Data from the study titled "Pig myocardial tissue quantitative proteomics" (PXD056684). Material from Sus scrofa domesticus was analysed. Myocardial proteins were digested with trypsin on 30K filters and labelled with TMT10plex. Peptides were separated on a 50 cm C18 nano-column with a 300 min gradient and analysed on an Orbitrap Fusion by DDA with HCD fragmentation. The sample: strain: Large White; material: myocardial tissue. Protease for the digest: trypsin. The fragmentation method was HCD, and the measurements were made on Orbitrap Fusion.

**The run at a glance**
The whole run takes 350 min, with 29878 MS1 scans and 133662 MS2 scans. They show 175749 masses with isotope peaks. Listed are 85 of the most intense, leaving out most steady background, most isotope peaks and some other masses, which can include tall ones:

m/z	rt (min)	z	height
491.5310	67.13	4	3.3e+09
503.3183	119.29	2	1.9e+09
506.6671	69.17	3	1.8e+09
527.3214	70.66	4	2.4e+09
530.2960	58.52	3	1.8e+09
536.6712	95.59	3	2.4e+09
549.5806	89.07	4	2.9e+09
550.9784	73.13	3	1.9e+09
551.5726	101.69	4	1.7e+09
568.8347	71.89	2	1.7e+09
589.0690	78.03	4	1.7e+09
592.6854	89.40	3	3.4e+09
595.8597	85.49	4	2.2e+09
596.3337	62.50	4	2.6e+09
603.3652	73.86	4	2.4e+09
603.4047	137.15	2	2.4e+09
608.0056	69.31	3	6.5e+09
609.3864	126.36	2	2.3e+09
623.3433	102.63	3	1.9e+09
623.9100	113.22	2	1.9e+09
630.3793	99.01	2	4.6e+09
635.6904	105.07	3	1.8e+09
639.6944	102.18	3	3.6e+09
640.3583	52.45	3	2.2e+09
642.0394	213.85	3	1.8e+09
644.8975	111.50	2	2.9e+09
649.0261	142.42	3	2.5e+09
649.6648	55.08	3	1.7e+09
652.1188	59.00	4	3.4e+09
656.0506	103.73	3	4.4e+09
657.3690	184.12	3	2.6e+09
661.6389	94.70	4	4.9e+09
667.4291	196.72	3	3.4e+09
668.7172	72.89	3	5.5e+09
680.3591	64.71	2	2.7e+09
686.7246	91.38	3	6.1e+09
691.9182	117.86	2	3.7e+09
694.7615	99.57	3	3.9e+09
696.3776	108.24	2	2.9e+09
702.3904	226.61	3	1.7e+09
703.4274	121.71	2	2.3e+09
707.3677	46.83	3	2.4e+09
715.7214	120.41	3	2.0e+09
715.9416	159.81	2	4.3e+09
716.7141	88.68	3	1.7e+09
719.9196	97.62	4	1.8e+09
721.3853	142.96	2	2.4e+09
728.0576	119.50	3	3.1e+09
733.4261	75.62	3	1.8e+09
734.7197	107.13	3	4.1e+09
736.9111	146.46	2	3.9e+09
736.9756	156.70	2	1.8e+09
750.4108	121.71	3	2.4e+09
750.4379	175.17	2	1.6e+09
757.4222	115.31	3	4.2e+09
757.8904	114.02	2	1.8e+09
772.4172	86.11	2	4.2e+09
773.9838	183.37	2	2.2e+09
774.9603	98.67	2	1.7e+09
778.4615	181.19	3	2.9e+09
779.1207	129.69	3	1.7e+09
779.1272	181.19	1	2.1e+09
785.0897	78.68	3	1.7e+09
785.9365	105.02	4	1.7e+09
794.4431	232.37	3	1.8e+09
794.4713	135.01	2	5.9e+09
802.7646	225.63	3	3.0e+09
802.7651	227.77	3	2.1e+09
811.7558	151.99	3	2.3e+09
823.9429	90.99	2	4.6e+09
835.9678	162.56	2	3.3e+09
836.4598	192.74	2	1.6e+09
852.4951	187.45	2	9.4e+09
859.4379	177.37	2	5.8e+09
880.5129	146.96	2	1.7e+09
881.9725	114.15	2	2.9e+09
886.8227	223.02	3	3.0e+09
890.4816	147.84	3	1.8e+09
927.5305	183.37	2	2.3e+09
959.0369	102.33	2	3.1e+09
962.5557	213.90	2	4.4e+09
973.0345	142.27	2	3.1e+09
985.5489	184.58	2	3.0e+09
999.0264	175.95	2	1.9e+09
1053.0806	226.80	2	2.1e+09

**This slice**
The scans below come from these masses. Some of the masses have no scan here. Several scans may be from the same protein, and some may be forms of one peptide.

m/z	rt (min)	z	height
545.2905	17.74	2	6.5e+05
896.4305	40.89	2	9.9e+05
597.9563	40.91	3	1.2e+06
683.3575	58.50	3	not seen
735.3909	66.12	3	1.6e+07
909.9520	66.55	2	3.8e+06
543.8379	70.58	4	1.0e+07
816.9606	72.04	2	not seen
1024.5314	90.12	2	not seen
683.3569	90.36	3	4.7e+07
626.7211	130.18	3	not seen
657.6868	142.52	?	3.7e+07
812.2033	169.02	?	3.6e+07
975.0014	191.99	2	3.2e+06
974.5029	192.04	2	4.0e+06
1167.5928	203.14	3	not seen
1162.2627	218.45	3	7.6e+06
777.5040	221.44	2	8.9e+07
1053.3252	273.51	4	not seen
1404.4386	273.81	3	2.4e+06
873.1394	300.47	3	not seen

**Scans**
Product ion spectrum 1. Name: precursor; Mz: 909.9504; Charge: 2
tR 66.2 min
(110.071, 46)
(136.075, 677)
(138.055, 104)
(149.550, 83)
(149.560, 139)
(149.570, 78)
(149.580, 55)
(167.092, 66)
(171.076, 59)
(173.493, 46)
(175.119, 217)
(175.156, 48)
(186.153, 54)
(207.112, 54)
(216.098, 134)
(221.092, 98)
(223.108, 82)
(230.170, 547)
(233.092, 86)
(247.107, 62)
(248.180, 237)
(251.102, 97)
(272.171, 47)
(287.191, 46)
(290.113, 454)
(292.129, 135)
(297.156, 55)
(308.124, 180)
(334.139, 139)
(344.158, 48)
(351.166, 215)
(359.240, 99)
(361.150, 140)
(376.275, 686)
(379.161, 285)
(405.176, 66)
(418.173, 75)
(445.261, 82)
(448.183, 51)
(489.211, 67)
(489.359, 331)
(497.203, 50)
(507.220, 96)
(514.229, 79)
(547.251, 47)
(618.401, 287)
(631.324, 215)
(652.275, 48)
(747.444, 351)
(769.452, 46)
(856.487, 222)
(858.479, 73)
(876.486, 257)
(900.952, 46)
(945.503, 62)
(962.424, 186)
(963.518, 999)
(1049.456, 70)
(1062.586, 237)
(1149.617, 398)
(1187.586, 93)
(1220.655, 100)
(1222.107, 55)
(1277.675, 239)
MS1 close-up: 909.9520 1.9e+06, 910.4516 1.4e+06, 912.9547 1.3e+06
Candidate sequences:
- YSGAYGASVSEEELK[TMT6plex] (prob. 99%)
Marked peaks: 136.075 (imm. Y); 216.098 (int SGA); 221.092 (int YG); 223.108 (a2); 230.170 (tag ion); 233.092 (b2-H2O); 251.102 (b2); 290.113 (b3-H2O); 292.129 (int GAY); 308.124 (b3); 351.166 (a4); 361.150 (b4-H2O); 376.275 (y1); 379.161 (b4); 489.359 (y2); 618.401 (y3); 652.275 (b7-H2O); 747.444 (y4); 858.479 (y5-H2O); 876.486 (y5); 900.952 (prec-H2O++); 945.503 (y6-H2O); 963.518 (y6); 1062.586 (y7); 1149.617 (y8); 1220.655 (y9); 1277.675 (y10)

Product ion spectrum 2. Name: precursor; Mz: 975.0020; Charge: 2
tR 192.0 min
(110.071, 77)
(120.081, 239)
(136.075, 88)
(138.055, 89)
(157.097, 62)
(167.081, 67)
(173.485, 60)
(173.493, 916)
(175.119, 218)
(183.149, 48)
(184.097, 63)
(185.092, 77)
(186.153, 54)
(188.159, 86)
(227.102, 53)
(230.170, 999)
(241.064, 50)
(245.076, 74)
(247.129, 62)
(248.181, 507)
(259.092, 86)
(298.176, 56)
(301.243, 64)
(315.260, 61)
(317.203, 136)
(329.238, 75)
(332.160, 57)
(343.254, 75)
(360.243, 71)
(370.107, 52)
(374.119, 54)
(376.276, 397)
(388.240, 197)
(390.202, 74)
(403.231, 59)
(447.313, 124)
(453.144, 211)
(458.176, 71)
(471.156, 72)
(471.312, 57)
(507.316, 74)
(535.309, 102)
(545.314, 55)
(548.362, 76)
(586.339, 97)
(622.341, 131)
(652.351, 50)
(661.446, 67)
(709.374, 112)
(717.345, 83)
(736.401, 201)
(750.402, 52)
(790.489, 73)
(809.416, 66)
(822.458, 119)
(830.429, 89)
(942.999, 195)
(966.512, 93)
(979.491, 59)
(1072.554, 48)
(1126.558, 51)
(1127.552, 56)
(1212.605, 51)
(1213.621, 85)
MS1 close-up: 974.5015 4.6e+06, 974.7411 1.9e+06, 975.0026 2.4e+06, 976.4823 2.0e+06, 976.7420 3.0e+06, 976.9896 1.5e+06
Candidate sequences:
- [TMT6plex]-SAFSSLFGGEPLSYTR as its M+1 isotope (prob. 99%)
Marked peaks: 120.081 (imm. F); 136.075 (imm. Y); 175.119 (y1); 230.170 (tag ion); 298.176 (int PLS); 317.203 (b1); 360.243 (a2); 388.240 (b2); 507.316 (a3); 535.309 (b3); 622.341 (b4); 709.374 (b5); 736.401 (y6); 822.458 (b6); 979.491 (y9); 1126.558 (y10); 1127.552 (y10 isotope); 1212.605 (b10)

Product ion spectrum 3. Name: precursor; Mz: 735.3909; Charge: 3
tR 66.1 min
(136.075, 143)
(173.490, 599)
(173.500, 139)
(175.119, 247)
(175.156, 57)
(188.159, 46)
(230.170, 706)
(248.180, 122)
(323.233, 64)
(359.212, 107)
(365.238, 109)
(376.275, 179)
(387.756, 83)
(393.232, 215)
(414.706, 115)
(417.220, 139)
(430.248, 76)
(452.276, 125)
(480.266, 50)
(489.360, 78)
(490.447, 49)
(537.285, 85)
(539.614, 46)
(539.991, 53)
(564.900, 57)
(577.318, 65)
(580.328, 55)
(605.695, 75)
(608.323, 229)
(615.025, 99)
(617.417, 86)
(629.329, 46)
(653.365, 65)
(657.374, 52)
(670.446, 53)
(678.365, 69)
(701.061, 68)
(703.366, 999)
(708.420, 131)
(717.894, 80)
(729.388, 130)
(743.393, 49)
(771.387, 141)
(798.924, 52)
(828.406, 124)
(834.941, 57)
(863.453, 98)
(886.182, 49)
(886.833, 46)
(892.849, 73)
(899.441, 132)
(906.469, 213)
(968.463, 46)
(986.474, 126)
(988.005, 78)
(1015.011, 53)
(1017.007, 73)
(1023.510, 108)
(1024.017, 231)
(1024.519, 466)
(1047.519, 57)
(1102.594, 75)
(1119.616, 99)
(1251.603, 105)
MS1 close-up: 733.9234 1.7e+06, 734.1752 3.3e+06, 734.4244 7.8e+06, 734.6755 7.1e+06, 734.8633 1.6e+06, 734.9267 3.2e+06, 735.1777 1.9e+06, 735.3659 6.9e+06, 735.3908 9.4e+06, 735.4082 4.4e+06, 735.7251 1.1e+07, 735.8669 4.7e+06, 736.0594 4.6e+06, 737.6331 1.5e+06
Candidate sequences:
- [TMT6plex]-YSGAYGASVSEEELK[TMT6plex]R (prob. 99%)
Marked peaks: 136.075 (imm. Y); 175.119 (y1); 230.170 (tag ion); 323.233 (y3++); 365.238 (a1); 387.756 (y4++); 393.232 (b1); 452.276 (y5++); 480.266 (b2); 537.285 (b3); 580.328 (a4); 608.323 (b4); 653.365 (y9++); 729.388 (prec-H2O+++); 743.393 (a5); 771.387 (b5); 798.924 (y12++); 828.406 (b6); 899.441 (b7); 906.469 (y15++); 968.463 (b8-H2O); 986.474 (b8); 1102.594 (y7-NH3); 1119.616 (y7)

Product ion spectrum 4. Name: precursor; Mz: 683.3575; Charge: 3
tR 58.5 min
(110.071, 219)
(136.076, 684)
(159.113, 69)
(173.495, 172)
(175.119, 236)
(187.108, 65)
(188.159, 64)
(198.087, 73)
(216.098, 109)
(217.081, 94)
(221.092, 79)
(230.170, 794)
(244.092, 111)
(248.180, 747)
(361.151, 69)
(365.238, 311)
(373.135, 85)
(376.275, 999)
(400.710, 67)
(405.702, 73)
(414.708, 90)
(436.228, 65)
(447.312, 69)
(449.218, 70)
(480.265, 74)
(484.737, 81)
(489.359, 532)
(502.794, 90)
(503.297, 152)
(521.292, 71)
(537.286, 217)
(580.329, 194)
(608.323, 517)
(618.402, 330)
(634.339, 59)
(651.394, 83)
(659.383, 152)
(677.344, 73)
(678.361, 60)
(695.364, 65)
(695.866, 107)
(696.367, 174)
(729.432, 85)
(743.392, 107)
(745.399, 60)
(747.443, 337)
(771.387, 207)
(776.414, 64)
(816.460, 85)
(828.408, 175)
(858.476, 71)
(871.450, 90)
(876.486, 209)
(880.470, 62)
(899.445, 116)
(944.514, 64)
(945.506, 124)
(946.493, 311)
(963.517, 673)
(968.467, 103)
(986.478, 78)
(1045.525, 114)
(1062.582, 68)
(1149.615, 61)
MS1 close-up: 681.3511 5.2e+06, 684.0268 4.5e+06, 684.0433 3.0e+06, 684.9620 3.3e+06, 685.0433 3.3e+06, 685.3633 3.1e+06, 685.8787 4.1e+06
Against scan 1, the neutral mass is about 229.16 Da heavier. Shared peaks include that scan's y1, y2, y3, y4, y5, y6, y7 and y8. Moved by the same mass: that scan's b2 to 480.265, b3 to 537.286, b4 to 608.323.
Candidate sequences:
- [TMT6plex]-YSGAYGASVSEEELK[TMT6plex] (prob. 99%)
Marked peaks: 136.076 (imm. Y); 159.113 (int SV-CO); 187.108 (int SV); 198.087 (int SGA-H2O); 216.098 (int SGA); 217.081 (int SE); 221.092 (int YG); 230.170 (tag ion); 365.238 (a1); 376.275 (y1); 480.265 (b2); 489.359 (y2); 537.286 (b3); 580.329 (a4); 608.323 (b4); 618.402 (y3); 729.432 (y4-H2O); 743.392 (a5); 747.443 (y4); 771.387 (b5); 828.408 (b6); 858.476 (y5-H2O); 871.450 (a7); 876.486 (y5); 899.445 (b7); 945.506 (y6-H2O); 946.493 (y6-NH3); 963.517 (y6); 968.467 (b8-H2O); 986.478 (b8); 1062.582 (y7); 1149.615 (y8)

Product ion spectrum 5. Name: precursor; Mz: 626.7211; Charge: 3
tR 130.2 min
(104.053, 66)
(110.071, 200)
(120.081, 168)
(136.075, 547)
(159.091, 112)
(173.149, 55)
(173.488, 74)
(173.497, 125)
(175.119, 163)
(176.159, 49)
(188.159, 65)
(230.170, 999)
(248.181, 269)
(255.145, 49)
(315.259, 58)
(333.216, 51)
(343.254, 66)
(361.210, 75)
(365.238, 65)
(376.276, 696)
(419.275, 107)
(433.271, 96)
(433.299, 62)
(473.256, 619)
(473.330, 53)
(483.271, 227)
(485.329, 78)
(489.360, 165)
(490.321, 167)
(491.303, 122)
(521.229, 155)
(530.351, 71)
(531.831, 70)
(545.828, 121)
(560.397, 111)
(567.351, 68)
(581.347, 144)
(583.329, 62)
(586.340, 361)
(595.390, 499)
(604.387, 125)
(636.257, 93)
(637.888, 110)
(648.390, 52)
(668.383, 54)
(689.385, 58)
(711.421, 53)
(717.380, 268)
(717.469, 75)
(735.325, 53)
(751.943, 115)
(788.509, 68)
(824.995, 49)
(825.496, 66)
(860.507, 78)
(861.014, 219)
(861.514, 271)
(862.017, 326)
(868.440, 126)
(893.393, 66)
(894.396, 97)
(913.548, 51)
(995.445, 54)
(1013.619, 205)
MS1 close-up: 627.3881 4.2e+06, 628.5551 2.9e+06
Candidate sequences:
- [TMT6plex]-MFK[TMT6plex]PQALLDK[TMT6plex] (prob. 99%)
Marked peaks: 104.053 (imm. M); 120.081 (imm. F); 230.170 (tag ion); 333.216 (a1); 361.210 (b1); 376.276 (y1); 433.271 (b3++); 491.303 (y2); 545.828 (b5++); 581.347 (b6++); 604.387 (y3); 637.888 (b7++); 717.469 (y4); 751.943 (b9++); 788.509 (y5); 1013.619 (y7)

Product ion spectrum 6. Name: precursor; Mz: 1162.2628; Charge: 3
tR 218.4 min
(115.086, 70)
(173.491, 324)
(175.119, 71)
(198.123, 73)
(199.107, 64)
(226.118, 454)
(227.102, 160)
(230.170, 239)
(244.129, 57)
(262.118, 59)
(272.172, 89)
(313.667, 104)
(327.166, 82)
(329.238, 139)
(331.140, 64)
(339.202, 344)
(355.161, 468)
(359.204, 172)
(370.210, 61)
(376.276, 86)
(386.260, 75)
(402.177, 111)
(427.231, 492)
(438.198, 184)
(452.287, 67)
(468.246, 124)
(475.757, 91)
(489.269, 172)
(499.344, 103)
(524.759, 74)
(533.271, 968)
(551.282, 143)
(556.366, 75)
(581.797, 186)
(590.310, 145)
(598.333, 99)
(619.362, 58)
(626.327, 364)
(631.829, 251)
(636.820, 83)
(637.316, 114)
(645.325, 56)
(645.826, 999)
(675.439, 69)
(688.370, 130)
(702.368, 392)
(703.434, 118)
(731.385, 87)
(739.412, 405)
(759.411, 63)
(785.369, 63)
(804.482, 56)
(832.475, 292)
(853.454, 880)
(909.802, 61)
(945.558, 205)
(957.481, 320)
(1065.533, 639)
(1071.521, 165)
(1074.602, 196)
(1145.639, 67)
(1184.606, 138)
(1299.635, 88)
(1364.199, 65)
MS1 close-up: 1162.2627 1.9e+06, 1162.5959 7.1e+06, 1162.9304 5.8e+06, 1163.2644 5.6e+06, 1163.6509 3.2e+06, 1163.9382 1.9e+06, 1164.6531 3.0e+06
Candidate sequences:
- [TMT6plex]-MQHLNPDPQLIPEQITTDINPEC[Carbamidomethyl]LVSPR (prob. 99%)
Marked peaks: 175.119 (y1); 198.123 (int PQ-CO); 199.107 (int PE-CO); 226.118 (int PQ); 227.102 (int PE); 230.170 (tag ion); 272.172 (y2); 313.667 (b3++); 339.202 (int PQL); 355.161 (int PEQ); 359.204 (y3); 370.210 (b4++); 427.231 (b5++); 438.198 (int PDPQ); 452.287 (int PQLI); 468.246 (int IPEQ); 475.757 (b6++); 489.269 (b2); 524.759 (b7-NH3++); 533.271 (b7++); 551.282 (int PDPQL); 581.797 (b8++); 598.333 (a3); 626.327 (b3); 636.820 (b9-H2O++); 637.316 (b9-NH3++); 645.826 (b9++); 702.368 (b10++); 731.385 (y6); 739.412 (b4); 853.454 (b5); 957.481 (y8); 1065.533 (b7); 1071.521 (y9); 1184.606 (y10); 1299.635 (y11)

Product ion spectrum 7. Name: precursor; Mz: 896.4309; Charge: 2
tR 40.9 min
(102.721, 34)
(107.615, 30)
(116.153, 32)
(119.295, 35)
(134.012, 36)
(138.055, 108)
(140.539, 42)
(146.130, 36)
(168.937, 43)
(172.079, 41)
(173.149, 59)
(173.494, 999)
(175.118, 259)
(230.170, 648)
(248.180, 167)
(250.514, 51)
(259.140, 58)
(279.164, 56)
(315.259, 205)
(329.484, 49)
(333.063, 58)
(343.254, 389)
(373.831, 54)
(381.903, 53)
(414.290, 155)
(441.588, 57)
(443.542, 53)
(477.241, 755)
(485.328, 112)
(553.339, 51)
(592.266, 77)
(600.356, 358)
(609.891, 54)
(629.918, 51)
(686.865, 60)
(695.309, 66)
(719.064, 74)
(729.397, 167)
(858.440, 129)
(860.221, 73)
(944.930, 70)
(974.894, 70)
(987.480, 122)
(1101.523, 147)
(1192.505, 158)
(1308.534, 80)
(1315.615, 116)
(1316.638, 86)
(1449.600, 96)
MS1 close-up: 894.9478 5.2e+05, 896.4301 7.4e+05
Candidate sequences:
- [TMT6plex]-LAADEEENVDSNTR (prob. 99%)
Marked peaks: 175.118 (y1); 230.170 (tag ion); 259.140 (y2-NH3); 315.259 (a1); 343.254 (b1); 414.290 (b2); 477.241 (y4); 485.328 (b3); 592.266 (y5); 600.356 (b4); 729.397 (b5); 858.440 (b6); 987.480 (b7); 1101.523 (b8); 1192.505 (y10); 1315.615 (b10); 1449.600 (y13)

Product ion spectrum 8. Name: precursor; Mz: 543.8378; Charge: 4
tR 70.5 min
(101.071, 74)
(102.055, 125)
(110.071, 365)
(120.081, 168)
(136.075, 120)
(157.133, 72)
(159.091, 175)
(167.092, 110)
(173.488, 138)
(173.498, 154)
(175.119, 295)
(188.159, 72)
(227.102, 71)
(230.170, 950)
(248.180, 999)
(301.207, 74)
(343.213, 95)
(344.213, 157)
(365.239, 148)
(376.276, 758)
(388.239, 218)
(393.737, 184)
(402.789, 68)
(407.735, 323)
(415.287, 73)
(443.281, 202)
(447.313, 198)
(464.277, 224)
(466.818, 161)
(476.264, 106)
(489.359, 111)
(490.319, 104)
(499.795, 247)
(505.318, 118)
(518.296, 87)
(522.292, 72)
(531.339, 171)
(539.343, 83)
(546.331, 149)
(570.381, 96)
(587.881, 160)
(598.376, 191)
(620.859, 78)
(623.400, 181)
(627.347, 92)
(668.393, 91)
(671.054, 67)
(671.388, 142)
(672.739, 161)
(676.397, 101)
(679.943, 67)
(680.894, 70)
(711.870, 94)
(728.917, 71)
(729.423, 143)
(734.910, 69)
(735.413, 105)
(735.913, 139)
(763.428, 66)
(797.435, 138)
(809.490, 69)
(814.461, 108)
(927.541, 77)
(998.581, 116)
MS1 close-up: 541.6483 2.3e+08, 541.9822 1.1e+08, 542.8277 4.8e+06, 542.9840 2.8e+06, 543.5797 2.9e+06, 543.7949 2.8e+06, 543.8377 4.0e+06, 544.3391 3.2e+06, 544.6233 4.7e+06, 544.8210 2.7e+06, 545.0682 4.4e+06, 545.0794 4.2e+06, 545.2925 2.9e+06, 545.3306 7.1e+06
Candidate sequences:
- [TMT6plex]-RVAEELALEQAK[TMT6plex]K[TMT6plex] (prob. 98%)
Marked peaks: 101.071 (imm. Q); 102.055 (imm. E); 230.170 (tag ion); 343.213 (b4++); 376.276 (y1); 402.789 (y3++); 407.735 (b5++); 464.277 (b6++); 466.818 (y4++); 499.795 (b7++); 531.339 (y5++); 587.881 (y6++); 620.859 (b9++); 623.400 (y7++); 668.393 (b4-NH3); 679.943 (y8++); 797.435 (b5-NH3); 814.461 (b5); 927.541 (b6); 998.581 (b7)

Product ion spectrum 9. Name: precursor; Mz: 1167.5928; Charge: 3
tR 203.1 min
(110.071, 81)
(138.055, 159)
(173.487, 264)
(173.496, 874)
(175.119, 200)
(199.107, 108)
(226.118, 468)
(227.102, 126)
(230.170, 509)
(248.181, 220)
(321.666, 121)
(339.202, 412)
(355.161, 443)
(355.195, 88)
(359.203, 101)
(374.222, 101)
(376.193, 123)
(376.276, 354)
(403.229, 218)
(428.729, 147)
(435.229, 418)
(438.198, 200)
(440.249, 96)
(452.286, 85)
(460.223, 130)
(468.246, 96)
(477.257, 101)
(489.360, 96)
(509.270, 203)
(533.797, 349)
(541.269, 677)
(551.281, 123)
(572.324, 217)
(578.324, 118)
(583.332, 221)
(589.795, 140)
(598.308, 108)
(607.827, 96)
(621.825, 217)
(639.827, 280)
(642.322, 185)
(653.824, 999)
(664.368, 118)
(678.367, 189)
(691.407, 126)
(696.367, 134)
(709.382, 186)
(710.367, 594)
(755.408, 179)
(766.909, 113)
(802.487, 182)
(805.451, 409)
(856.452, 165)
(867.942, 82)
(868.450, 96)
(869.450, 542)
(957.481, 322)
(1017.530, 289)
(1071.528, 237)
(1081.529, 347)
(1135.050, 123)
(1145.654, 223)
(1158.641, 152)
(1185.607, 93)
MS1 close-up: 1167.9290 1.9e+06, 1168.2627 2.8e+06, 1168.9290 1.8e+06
Against scan 6, the neutral mass is about 15.99 Da heavier. Recurring here: that scan's y1, y3, y8 and y9. Moved by the same mass, divided by the ion's charge: scan 6's b3 to 642.322, b3++ to 321.666, b4 to 755.408, b5 to 869.450, b5++ to 435.229.
Candidate sequences:
- [TMT6plex]-M[Oxidation]QHLNPDPQLIPEQITTDINPEC[Carbamidomethyl]LVSPR (prob. 90%)
Marked peaks: 110.071 (imm. H); 175.119 (y1); 230.170 (tag ion); 321.666 (b3++); 339.202 (int PQL); 355.161 (int PEQ); 359.203 (y3); 435.229 (b5++); 438.198 (int PDPQ); 452.286 (int PQLI); 460.223 (int C[Carbamidomethyl]LVS); 468.246 (int IPEQ); 541.269 (b7++); 551.281 (int PDPQL); 578.324 (b3-CH4SO); 589.795 (b8++); 642.322 (b3); 653.824 (b9++); 664.368 (int PDPQLI); 691.407 (b4-CH4SO); 710.367 (b10++); 755.408 (b4); 766.909 (b11++); 805.451 (b5-CH4SO); 869.450 (b5); 957.481 (y8); 1017.530 (b7-CH4SO); 1071.528 (y9); 1081.529 (b7)

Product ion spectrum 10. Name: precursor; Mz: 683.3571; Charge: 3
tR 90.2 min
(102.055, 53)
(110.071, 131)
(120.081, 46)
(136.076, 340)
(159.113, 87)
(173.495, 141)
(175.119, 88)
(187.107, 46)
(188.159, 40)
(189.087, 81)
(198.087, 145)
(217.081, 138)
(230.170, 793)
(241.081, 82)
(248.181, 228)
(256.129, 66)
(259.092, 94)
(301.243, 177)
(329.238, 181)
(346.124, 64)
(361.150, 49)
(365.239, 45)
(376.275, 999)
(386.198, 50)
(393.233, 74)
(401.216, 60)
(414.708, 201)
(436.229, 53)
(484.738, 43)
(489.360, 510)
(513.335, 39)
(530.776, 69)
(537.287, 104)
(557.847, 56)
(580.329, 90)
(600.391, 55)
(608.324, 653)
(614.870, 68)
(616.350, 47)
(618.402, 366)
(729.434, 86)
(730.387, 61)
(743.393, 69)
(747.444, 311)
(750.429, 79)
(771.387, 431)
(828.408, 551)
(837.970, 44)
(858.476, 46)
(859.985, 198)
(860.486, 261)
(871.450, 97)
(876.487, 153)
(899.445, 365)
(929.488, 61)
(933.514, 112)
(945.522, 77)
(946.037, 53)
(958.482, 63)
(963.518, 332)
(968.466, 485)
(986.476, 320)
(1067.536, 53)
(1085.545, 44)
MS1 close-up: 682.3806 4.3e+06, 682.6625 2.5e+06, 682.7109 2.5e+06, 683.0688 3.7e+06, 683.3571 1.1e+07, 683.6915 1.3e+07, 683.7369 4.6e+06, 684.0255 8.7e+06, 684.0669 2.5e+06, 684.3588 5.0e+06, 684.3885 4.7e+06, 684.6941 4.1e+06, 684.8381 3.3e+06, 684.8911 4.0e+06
Same precursor as scan 4, but 32 min later. The peaks in common include that scan's b7, b8, y1, y2, y3, y4, y5 and y6.
Candidate sequences:
- [TMT6plex]-YSGAYGASVSEEELK[TMT6plex] (prob. 99%)
Marked peaks: 102.055 (imm. E); 136.076 (imm. Y); 159.113 (int SV-CO); 187.107 (int SV); 189.087 (int SE-CO); 217.081 (int SE); 230.170 (tag ion); 241.081 (int EE-H2O); 259.092 (int EE); 346.124 (int SEE); 365.239 (a1); 376.275 (y1); 393.233 (b1); 489.360 (y2); 537.287 (b3); 580.329 (a4); 600.391 (y3-H2O); 608.324 (b4); 618.402 (y3); 729.434 (y4-H2O); 743.393 (a5); 747.444 (y4); 771.387 (b5); 828.408 (b6); 858.476 (y5-H2O); 871.450 (a7); 876.487 (y5); 899.445 (b7); 958.482 (a8); 963.518 (y6); 968.466 (b8-H2O); 986.476 (b8); 1067.536 (b9-H2O); 1085.545 (b9)

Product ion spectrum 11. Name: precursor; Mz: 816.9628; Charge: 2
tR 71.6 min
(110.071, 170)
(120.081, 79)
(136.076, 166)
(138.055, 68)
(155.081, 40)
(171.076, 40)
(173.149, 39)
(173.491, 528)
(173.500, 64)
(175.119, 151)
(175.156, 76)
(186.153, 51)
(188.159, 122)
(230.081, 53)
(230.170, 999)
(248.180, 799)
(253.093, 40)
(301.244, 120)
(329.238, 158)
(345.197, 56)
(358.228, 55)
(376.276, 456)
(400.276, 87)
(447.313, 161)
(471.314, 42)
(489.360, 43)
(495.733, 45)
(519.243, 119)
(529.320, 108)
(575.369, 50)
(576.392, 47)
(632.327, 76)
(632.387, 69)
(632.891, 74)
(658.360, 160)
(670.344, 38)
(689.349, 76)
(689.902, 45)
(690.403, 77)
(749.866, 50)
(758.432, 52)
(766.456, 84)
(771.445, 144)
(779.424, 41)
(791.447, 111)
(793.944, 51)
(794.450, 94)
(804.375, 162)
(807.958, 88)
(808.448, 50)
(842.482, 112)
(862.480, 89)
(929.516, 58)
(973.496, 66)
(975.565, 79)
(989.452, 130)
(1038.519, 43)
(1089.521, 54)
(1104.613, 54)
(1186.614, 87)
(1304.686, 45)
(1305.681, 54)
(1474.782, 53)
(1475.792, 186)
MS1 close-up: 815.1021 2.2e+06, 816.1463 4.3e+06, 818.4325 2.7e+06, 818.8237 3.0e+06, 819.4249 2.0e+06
Candidate sequences:
- [TMT6plex]-VAEELASEQAK[TMT6plex] (prob. 99%)
Marked peaks: 230.170 (tag ion); 301.244 (a1); 329.238 (b1); 376.276 (y1); 400.276 (b2); 447.313 (y2); 529.320 (b3); 575.369 (y3); 658.360 (b4); 771.445 (b5); 791.447 (y5); 807.958 (prec-H2O++); 808.448 (prec-NH3++); 842.482 (b6); 862.480 (y6); 929.516 (b7); 975.565 (y7); 1104.613 (y8); 1186.614 (b9); 1304.686 (y10); 1305.681 (y10 isotope)

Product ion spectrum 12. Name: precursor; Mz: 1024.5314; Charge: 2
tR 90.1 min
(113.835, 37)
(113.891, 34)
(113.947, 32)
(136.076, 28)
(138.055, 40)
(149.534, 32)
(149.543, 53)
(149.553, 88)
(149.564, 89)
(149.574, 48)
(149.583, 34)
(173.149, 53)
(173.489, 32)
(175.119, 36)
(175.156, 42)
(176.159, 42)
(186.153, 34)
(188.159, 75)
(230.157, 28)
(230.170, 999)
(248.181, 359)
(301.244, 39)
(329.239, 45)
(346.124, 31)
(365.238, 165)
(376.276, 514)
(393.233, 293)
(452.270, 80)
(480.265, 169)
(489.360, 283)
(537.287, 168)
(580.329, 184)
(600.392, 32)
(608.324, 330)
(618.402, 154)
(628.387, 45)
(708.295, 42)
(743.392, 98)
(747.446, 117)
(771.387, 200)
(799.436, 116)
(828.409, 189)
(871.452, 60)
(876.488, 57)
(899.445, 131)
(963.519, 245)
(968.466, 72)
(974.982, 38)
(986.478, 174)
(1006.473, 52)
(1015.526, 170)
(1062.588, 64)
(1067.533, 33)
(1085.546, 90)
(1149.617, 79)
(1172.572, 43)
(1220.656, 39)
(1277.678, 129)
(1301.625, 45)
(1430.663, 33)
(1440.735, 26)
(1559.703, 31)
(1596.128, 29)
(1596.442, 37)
Same neutral mass as scan 10, in a different charge state and at about the same time. Shared peaks include that scan's b8, b9, y1, y2, y3, y4, y5 and y6.
Candidate sequences:
- [TMT6plex]-YSGAYGASVSEEELK[TMT6plex] (prob. 99%)
Marked peaks: 136.076 (imm. Y); 230.170 (tag ion); 346.124 (int SEE); 365.238 (a1); 376.276 (y1); 393.233 (b1); 452.270 (a2); 480.265 (b2); 489.360 (y2); 537.287 (b3); 580.329 (a4); 600.392 (y3-H2O); 608.324 (b4); 618.402 (y3); 743.392 (a5); 747.446 (y4); 771.387 (b5); 828.409 (b6); 871.452 (a7); 876.488 (y5); 899.445 (b7); 963.519 (y6); 968.466 (b8-H2O); 986.478 (b8); 1015.526 (prec-H2O++); 1062.588 (y7); 1067.533 (b9-H2O); 1085.546 (b9); 1149.617 (y8); 1172.572 (b10); 1220.656 (y9); 1277.678 (y10); 1301.625 (b11); 1430.663 (b12); 1440.735 (y11); 1559.703 (b13)

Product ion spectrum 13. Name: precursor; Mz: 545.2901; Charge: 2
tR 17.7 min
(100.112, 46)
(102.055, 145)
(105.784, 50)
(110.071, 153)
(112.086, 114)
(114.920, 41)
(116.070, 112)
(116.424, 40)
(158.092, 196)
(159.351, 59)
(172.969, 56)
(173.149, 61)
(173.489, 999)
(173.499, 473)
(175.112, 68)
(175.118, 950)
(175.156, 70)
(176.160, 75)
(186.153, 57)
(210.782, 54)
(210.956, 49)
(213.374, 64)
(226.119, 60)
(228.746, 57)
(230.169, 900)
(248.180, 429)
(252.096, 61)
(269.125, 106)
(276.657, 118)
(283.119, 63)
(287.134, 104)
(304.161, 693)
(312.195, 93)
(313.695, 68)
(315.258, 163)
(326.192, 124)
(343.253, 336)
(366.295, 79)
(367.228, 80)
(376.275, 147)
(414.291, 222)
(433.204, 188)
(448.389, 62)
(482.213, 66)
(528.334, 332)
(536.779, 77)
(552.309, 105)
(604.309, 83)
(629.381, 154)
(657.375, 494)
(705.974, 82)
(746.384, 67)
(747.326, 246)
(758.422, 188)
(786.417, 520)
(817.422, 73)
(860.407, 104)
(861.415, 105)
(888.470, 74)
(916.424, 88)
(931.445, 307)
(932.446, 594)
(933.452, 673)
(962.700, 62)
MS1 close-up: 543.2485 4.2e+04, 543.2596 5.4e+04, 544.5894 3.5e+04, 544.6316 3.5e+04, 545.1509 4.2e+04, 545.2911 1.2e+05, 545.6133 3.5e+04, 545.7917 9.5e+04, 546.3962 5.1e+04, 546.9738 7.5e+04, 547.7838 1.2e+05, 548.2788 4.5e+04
Candidate sequences:
- [TMT6plex]-IANEEER (prob. 98%)
Marked peaks: 102.055 (imm. E); 112.086 (imm. R-NH3); 158.092 (y1-NH3); 175.118 (y1); 230.169 (tag ion); 287.134 (y2-NH3); 304.161 (y2); 315.258 (a1); 343.253 (b1); 414.291 (b2); 433.204 (y3); 528.334 (b3); 536.779 (prec-NH3++); 629.381 (a4); 657.375 (b4); 747.326 (y6); 758.422 (a5); 786.417 (b5)

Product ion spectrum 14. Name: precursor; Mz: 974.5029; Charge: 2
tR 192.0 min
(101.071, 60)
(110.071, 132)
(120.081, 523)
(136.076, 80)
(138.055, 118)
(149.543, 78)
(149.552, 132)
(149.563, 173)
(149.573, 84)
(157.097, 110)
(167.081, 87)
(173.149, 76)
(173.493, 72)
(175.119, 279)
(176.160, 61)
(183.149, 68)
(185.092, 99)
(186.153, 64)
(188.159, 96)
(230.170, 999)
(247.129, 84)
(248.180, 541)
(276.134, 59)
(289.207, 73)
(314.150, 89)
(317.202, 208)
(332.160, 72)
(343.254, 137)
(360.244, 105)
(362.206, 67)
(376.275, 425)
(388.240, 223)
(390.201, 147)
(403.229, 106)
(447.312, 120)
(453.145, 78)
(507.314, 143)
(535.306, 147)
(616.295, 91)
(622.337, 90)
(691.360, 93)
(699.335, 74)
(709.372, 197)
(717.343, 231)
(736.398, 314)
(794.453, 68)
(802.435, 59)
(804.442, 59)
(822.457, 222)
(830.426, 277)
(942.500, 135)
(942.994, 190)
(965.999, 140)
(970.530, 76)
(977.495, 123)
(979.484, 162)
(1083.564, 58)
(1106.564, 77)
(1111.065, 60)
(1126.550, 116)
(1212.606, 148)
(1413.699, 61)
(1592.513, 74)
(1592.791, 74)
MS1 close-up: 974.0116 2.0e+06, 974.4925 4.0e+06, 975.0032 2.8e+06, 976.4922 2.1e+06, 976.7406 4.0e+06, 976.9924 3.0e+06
Candidate sequences:
- [TMT6plex]-SAFSSLFGGEPLSYTR (prob. 99%)
Marked peaks: 120.081 (imm. F); 136.076 (imm. Y); 175.119 (y1); 230.170 (tag ion); 289.207 (a1); 317.202 (b1); 360.244 (a2); 388.240 (b2); 507.314 (a3); 535.306 (b3); 622.337 (b4); 691.360 (b5-H2O); 709.372 (b5); 736.398 (y6); 804.442 (b6-H2O); 822.457 (b6); 965.999 (prec-NH3++); 979.484 (y9); 1083.564 (b9); 1126.550 (y10); 1212.606 (b10); 1413.699 (y13)

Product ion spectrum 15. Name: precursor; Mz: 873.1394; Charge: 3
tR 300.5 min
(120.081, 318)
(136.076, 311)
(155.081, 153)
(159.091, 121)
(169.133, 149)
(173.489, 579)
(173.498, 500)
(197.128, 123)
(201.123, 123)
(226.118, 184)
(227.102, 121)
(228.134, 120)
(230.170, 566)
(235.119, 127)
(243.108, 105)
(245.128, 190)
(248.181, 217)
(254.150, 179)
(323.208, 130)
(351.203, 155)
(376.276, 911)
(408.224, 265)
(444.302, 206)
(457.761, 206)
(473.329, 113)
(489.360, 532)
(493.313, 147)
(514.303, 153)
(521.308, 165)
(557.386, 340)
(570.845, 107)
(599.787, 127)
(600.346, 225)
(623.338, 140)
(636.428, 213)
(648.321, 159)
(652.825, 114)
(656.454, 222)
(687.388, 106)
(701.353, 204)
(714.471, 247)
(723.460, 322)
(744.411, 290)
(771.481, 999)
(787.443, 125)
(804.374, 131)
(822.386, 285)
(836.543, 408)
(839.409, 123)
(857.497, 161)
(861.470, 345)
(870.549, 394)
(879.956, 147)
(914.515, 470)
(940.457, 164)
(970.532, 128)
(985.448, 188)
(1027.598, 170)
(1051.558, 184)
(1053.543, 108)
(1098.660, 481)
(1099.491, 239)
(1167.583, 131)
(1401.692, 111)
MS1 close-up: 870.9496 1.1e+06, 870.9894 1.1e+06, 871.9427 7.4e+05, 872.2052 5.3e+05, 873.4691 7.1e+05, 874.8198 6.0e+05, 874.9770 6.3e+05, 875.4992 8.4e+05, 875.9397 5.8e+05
Candidate sequences:
- [TMT6plex]-TMADSSYNVEVQNILSFLK[TMT6plex] (prob. 99%)
Marked peaks: 120.081 (imm. F); 136.076 (imm. Y); 230.170 (tag ion); 376.276 (y1); 489.360 (y2); 636.428 (y3); 648.321 (b4); 723.460 (y4); 804.374 (b6-H2O); 822.386 (b6); 836.543 (y5); 985.448 (b7); 1099.491 (b8)
Likely also present: [TMT6plex]-DLSAAGIGLLAAATQSLSM[Oxidation]PASLGR/3 at m/z 872.81, with 600.346 (y6); 687.388 (b5); 744.411 (b6); 857.497 (b7); 914.515 (b8); 1027.598 (b9)

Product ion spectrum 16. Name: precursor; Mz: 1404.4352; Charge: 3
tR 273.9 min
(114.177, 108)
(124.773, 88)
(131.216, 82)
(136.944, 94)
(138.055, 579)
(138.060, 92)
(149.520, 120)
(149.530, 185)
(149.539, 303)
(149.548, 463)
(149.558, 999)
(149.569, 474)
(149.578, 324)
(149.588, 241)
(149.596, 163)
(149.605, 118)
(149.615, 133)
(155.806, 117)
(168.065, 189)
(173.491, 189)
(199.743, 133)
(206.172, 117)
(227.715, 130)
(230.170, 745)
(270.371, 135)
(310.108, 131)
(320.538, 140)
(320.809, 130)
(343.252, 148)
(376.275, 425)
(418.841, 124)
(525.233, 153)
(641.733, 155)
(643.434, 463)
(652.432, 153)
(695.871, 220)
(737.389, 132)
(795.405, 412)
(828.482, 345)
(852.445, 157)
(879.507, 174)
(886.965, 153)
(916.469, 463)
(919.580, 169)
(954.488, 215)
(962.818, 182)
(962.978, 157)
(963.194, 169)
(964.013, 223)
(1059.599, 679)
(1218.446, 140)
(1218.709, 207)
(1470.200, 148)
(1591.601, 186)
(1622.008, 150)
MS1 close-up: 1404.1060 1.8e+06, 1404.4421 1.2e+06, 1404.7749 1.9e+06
Candidate sequences:
- [TMT6plex]-K[TMT6plex]LDDQSEDEALELEGPLITPGPGTDVLYIGPLK[TMT6plex] as its M+1 isotope (prob. 60%)
Marked peaks: 230.170 (tag ion); 376.275 (y1); 643.434 (y4); 795.405 (b10++); 828.482 (y14++); 916.469 (b12++); 919.580 (y6); 964.013 (b13-H2O++)

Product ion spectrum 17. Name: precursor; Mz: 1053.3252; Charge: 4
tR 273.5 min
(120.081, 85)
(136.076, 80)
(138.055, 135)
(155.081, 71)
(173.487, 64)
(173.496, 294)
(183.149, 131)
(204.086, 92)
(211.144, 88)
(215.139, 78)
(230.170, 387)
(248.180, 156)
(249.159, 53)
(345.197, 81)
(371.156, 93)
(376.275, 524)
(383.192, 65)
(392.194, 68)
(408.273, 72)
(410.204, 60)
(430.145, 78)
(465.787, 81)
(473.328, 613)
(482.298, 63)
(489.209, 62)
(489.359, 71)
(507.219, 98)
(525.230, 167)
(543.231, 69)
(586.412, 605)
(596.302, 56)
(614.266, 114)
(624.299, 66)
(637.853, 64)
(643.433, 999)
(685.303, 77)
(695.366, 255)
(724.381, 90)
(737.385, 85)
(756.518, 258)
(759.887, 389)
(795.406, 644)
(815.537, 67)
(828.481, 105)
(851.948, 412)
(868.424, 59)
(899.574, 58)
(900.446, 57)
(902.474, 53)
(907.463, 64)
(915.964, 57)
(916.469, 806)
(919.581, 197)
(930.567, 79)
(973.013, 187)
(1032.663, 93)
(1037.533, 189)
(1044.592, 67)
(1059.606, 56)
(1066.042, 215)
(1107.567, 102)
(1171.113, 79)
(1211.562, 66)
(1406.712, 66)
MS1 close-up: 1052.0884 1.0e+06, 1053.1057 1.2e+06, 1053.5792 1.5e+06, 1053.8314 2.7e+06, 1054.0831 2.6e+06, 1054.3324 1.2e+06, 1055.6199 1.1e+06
Candidate sequences:
- [TMT6plex]-K[TMT6plex]LDDQSEDEALELEGPLITPGPGTDVLYIGPLK[TMT6plex] (prob. 99%)
Marked peaks: 136.076 (imm. Y); 155.081 (int GP); 183.149 (int PL-CO); 211.144 (int PL); 215.139 (int IT); 230.170 (tag ion); 371.156 (int PGTD); 376.275 (y1); 408.273 (b3++); 410.204 (int PGPGT); 465.787 (b4++); 489.359 (y2); 525.230 (int PGPGTD); 586.412 (y3); 637.853 (b7++); 643.433 (y4); 695.366 (b8++); 756.518 (y5); 759.887 (b9++); 795.406 (b10++); 815.537 (b3); 828.481 (y14++); 851.948 (b11++); 907.463 (b12-H2O++); 916.469 (b12++); 919.581 (y6); 930.567 (b4); 973.013 (b13++); 1032.663 (y7); 1037.533 (b14++); 1066.042 (b15++); 1171.113 (b17++)

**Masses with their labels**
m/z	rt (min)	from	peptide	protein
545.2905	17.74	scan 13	[TMT6plex]-IANEEER	CHCHD3
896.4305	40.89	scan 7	[TMT6plex]-LAADEEENVDSNTR	TFRC
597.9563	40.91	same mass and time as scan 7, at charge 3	[TMT6plex]-LAADEEENVDSNTR	TFRC
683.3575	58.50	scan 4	[TMT6plex]-YSGAYGASVSEEELK[TMT6plex]	CHCHD3
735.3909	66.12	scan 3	[TMT6plex]-YSGAYGASVSEEELK[TMT6plex]R	CHCHD3
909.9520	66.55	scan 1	YSGAYGASVSEEELK[TMT6plex]	CHCHD3
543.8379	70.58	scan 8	[TMT6plex]-RVAEELALEQAK[TMT6plex]K[TMT6plex]	CHCHD3
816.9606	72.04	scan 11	[TMT6plex]-VAEELASEQAK[TMT6plex]	a variant or close relative of CHCHD3
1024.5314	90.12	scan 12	[TMT6plex]-YSGAYGASVSEEELK[TMT6plex]	CHCHD3
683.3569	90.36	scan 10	[TMT6plex]-YSGAYGASVSEEELK[TMT6plex]	CHCHD3
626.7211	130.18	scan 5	[TMT6plex]-MFK[TMT6plex]PQALLDK[TMT6plex]	FERMT2
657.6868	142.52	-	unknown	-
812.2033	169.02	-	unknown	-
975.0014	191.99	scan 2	[TMT6plex]-SAFSSLFGGEPLSYTR as its M+1 isotope	TFRC
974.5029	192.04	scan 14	[TMT6plex]-SAFSSLFGGEPLSYTR	TFRC
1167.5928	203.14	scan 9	[TMT6plex]-M[Oxidation]QHLNPDPQLIPEQITTDINPEC[Carbamidomethyl]LVSPR	FERMT2
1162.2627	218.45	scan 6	[TMT6plex]-MQHLNPDPQLIPEQITTDINPEC[Carbamidomethyl]LVSPR	FERMT2
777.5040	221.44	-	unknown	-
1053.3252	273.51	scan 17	[TMT6plex]-K[TMT6plex]LDDQSEDEALELEGPLITPGPGTDVLYIGPLK[TMT6plex]	FERMT2
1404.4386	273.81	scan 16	[TMT6plex]-K[TMT6plex]LDDQSEDEALELEGPLITPGPGTDVLYIGPLK[TMT6plex] as its M+1 isotope (uncertain)	FERMT2, if the peptide is right
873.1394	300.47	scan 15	[TMT6plex]-TMADSSYNVEVQNILSFLK[TMT6plex]	FERMT2

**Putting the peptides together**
- Scans 1, 3, 4, 8, 10, 11, 12 and 13: 5 peptides of Coiled-coil-helix-coiled-coil-helix domain containing 3 (CHCHD3, A0A8D1M9Z1) or of its close relatives.
- Scans 2, 7 and 14: 2 peptides of Transferrin receptor protein 1 (TFRC, Q8HZV3). These scans cover residues 7-22 and 40-53 of its 768 residues.
- Scans 5, 6, 9, 15 and 17: 4 peptides of FERM domain containing kindlin 2 (FERMT2, A0A8D0MDH7). These scans cover residues 243-275, 336-345 and 579-625 of its 795 residues. Scan 16 may belong here too.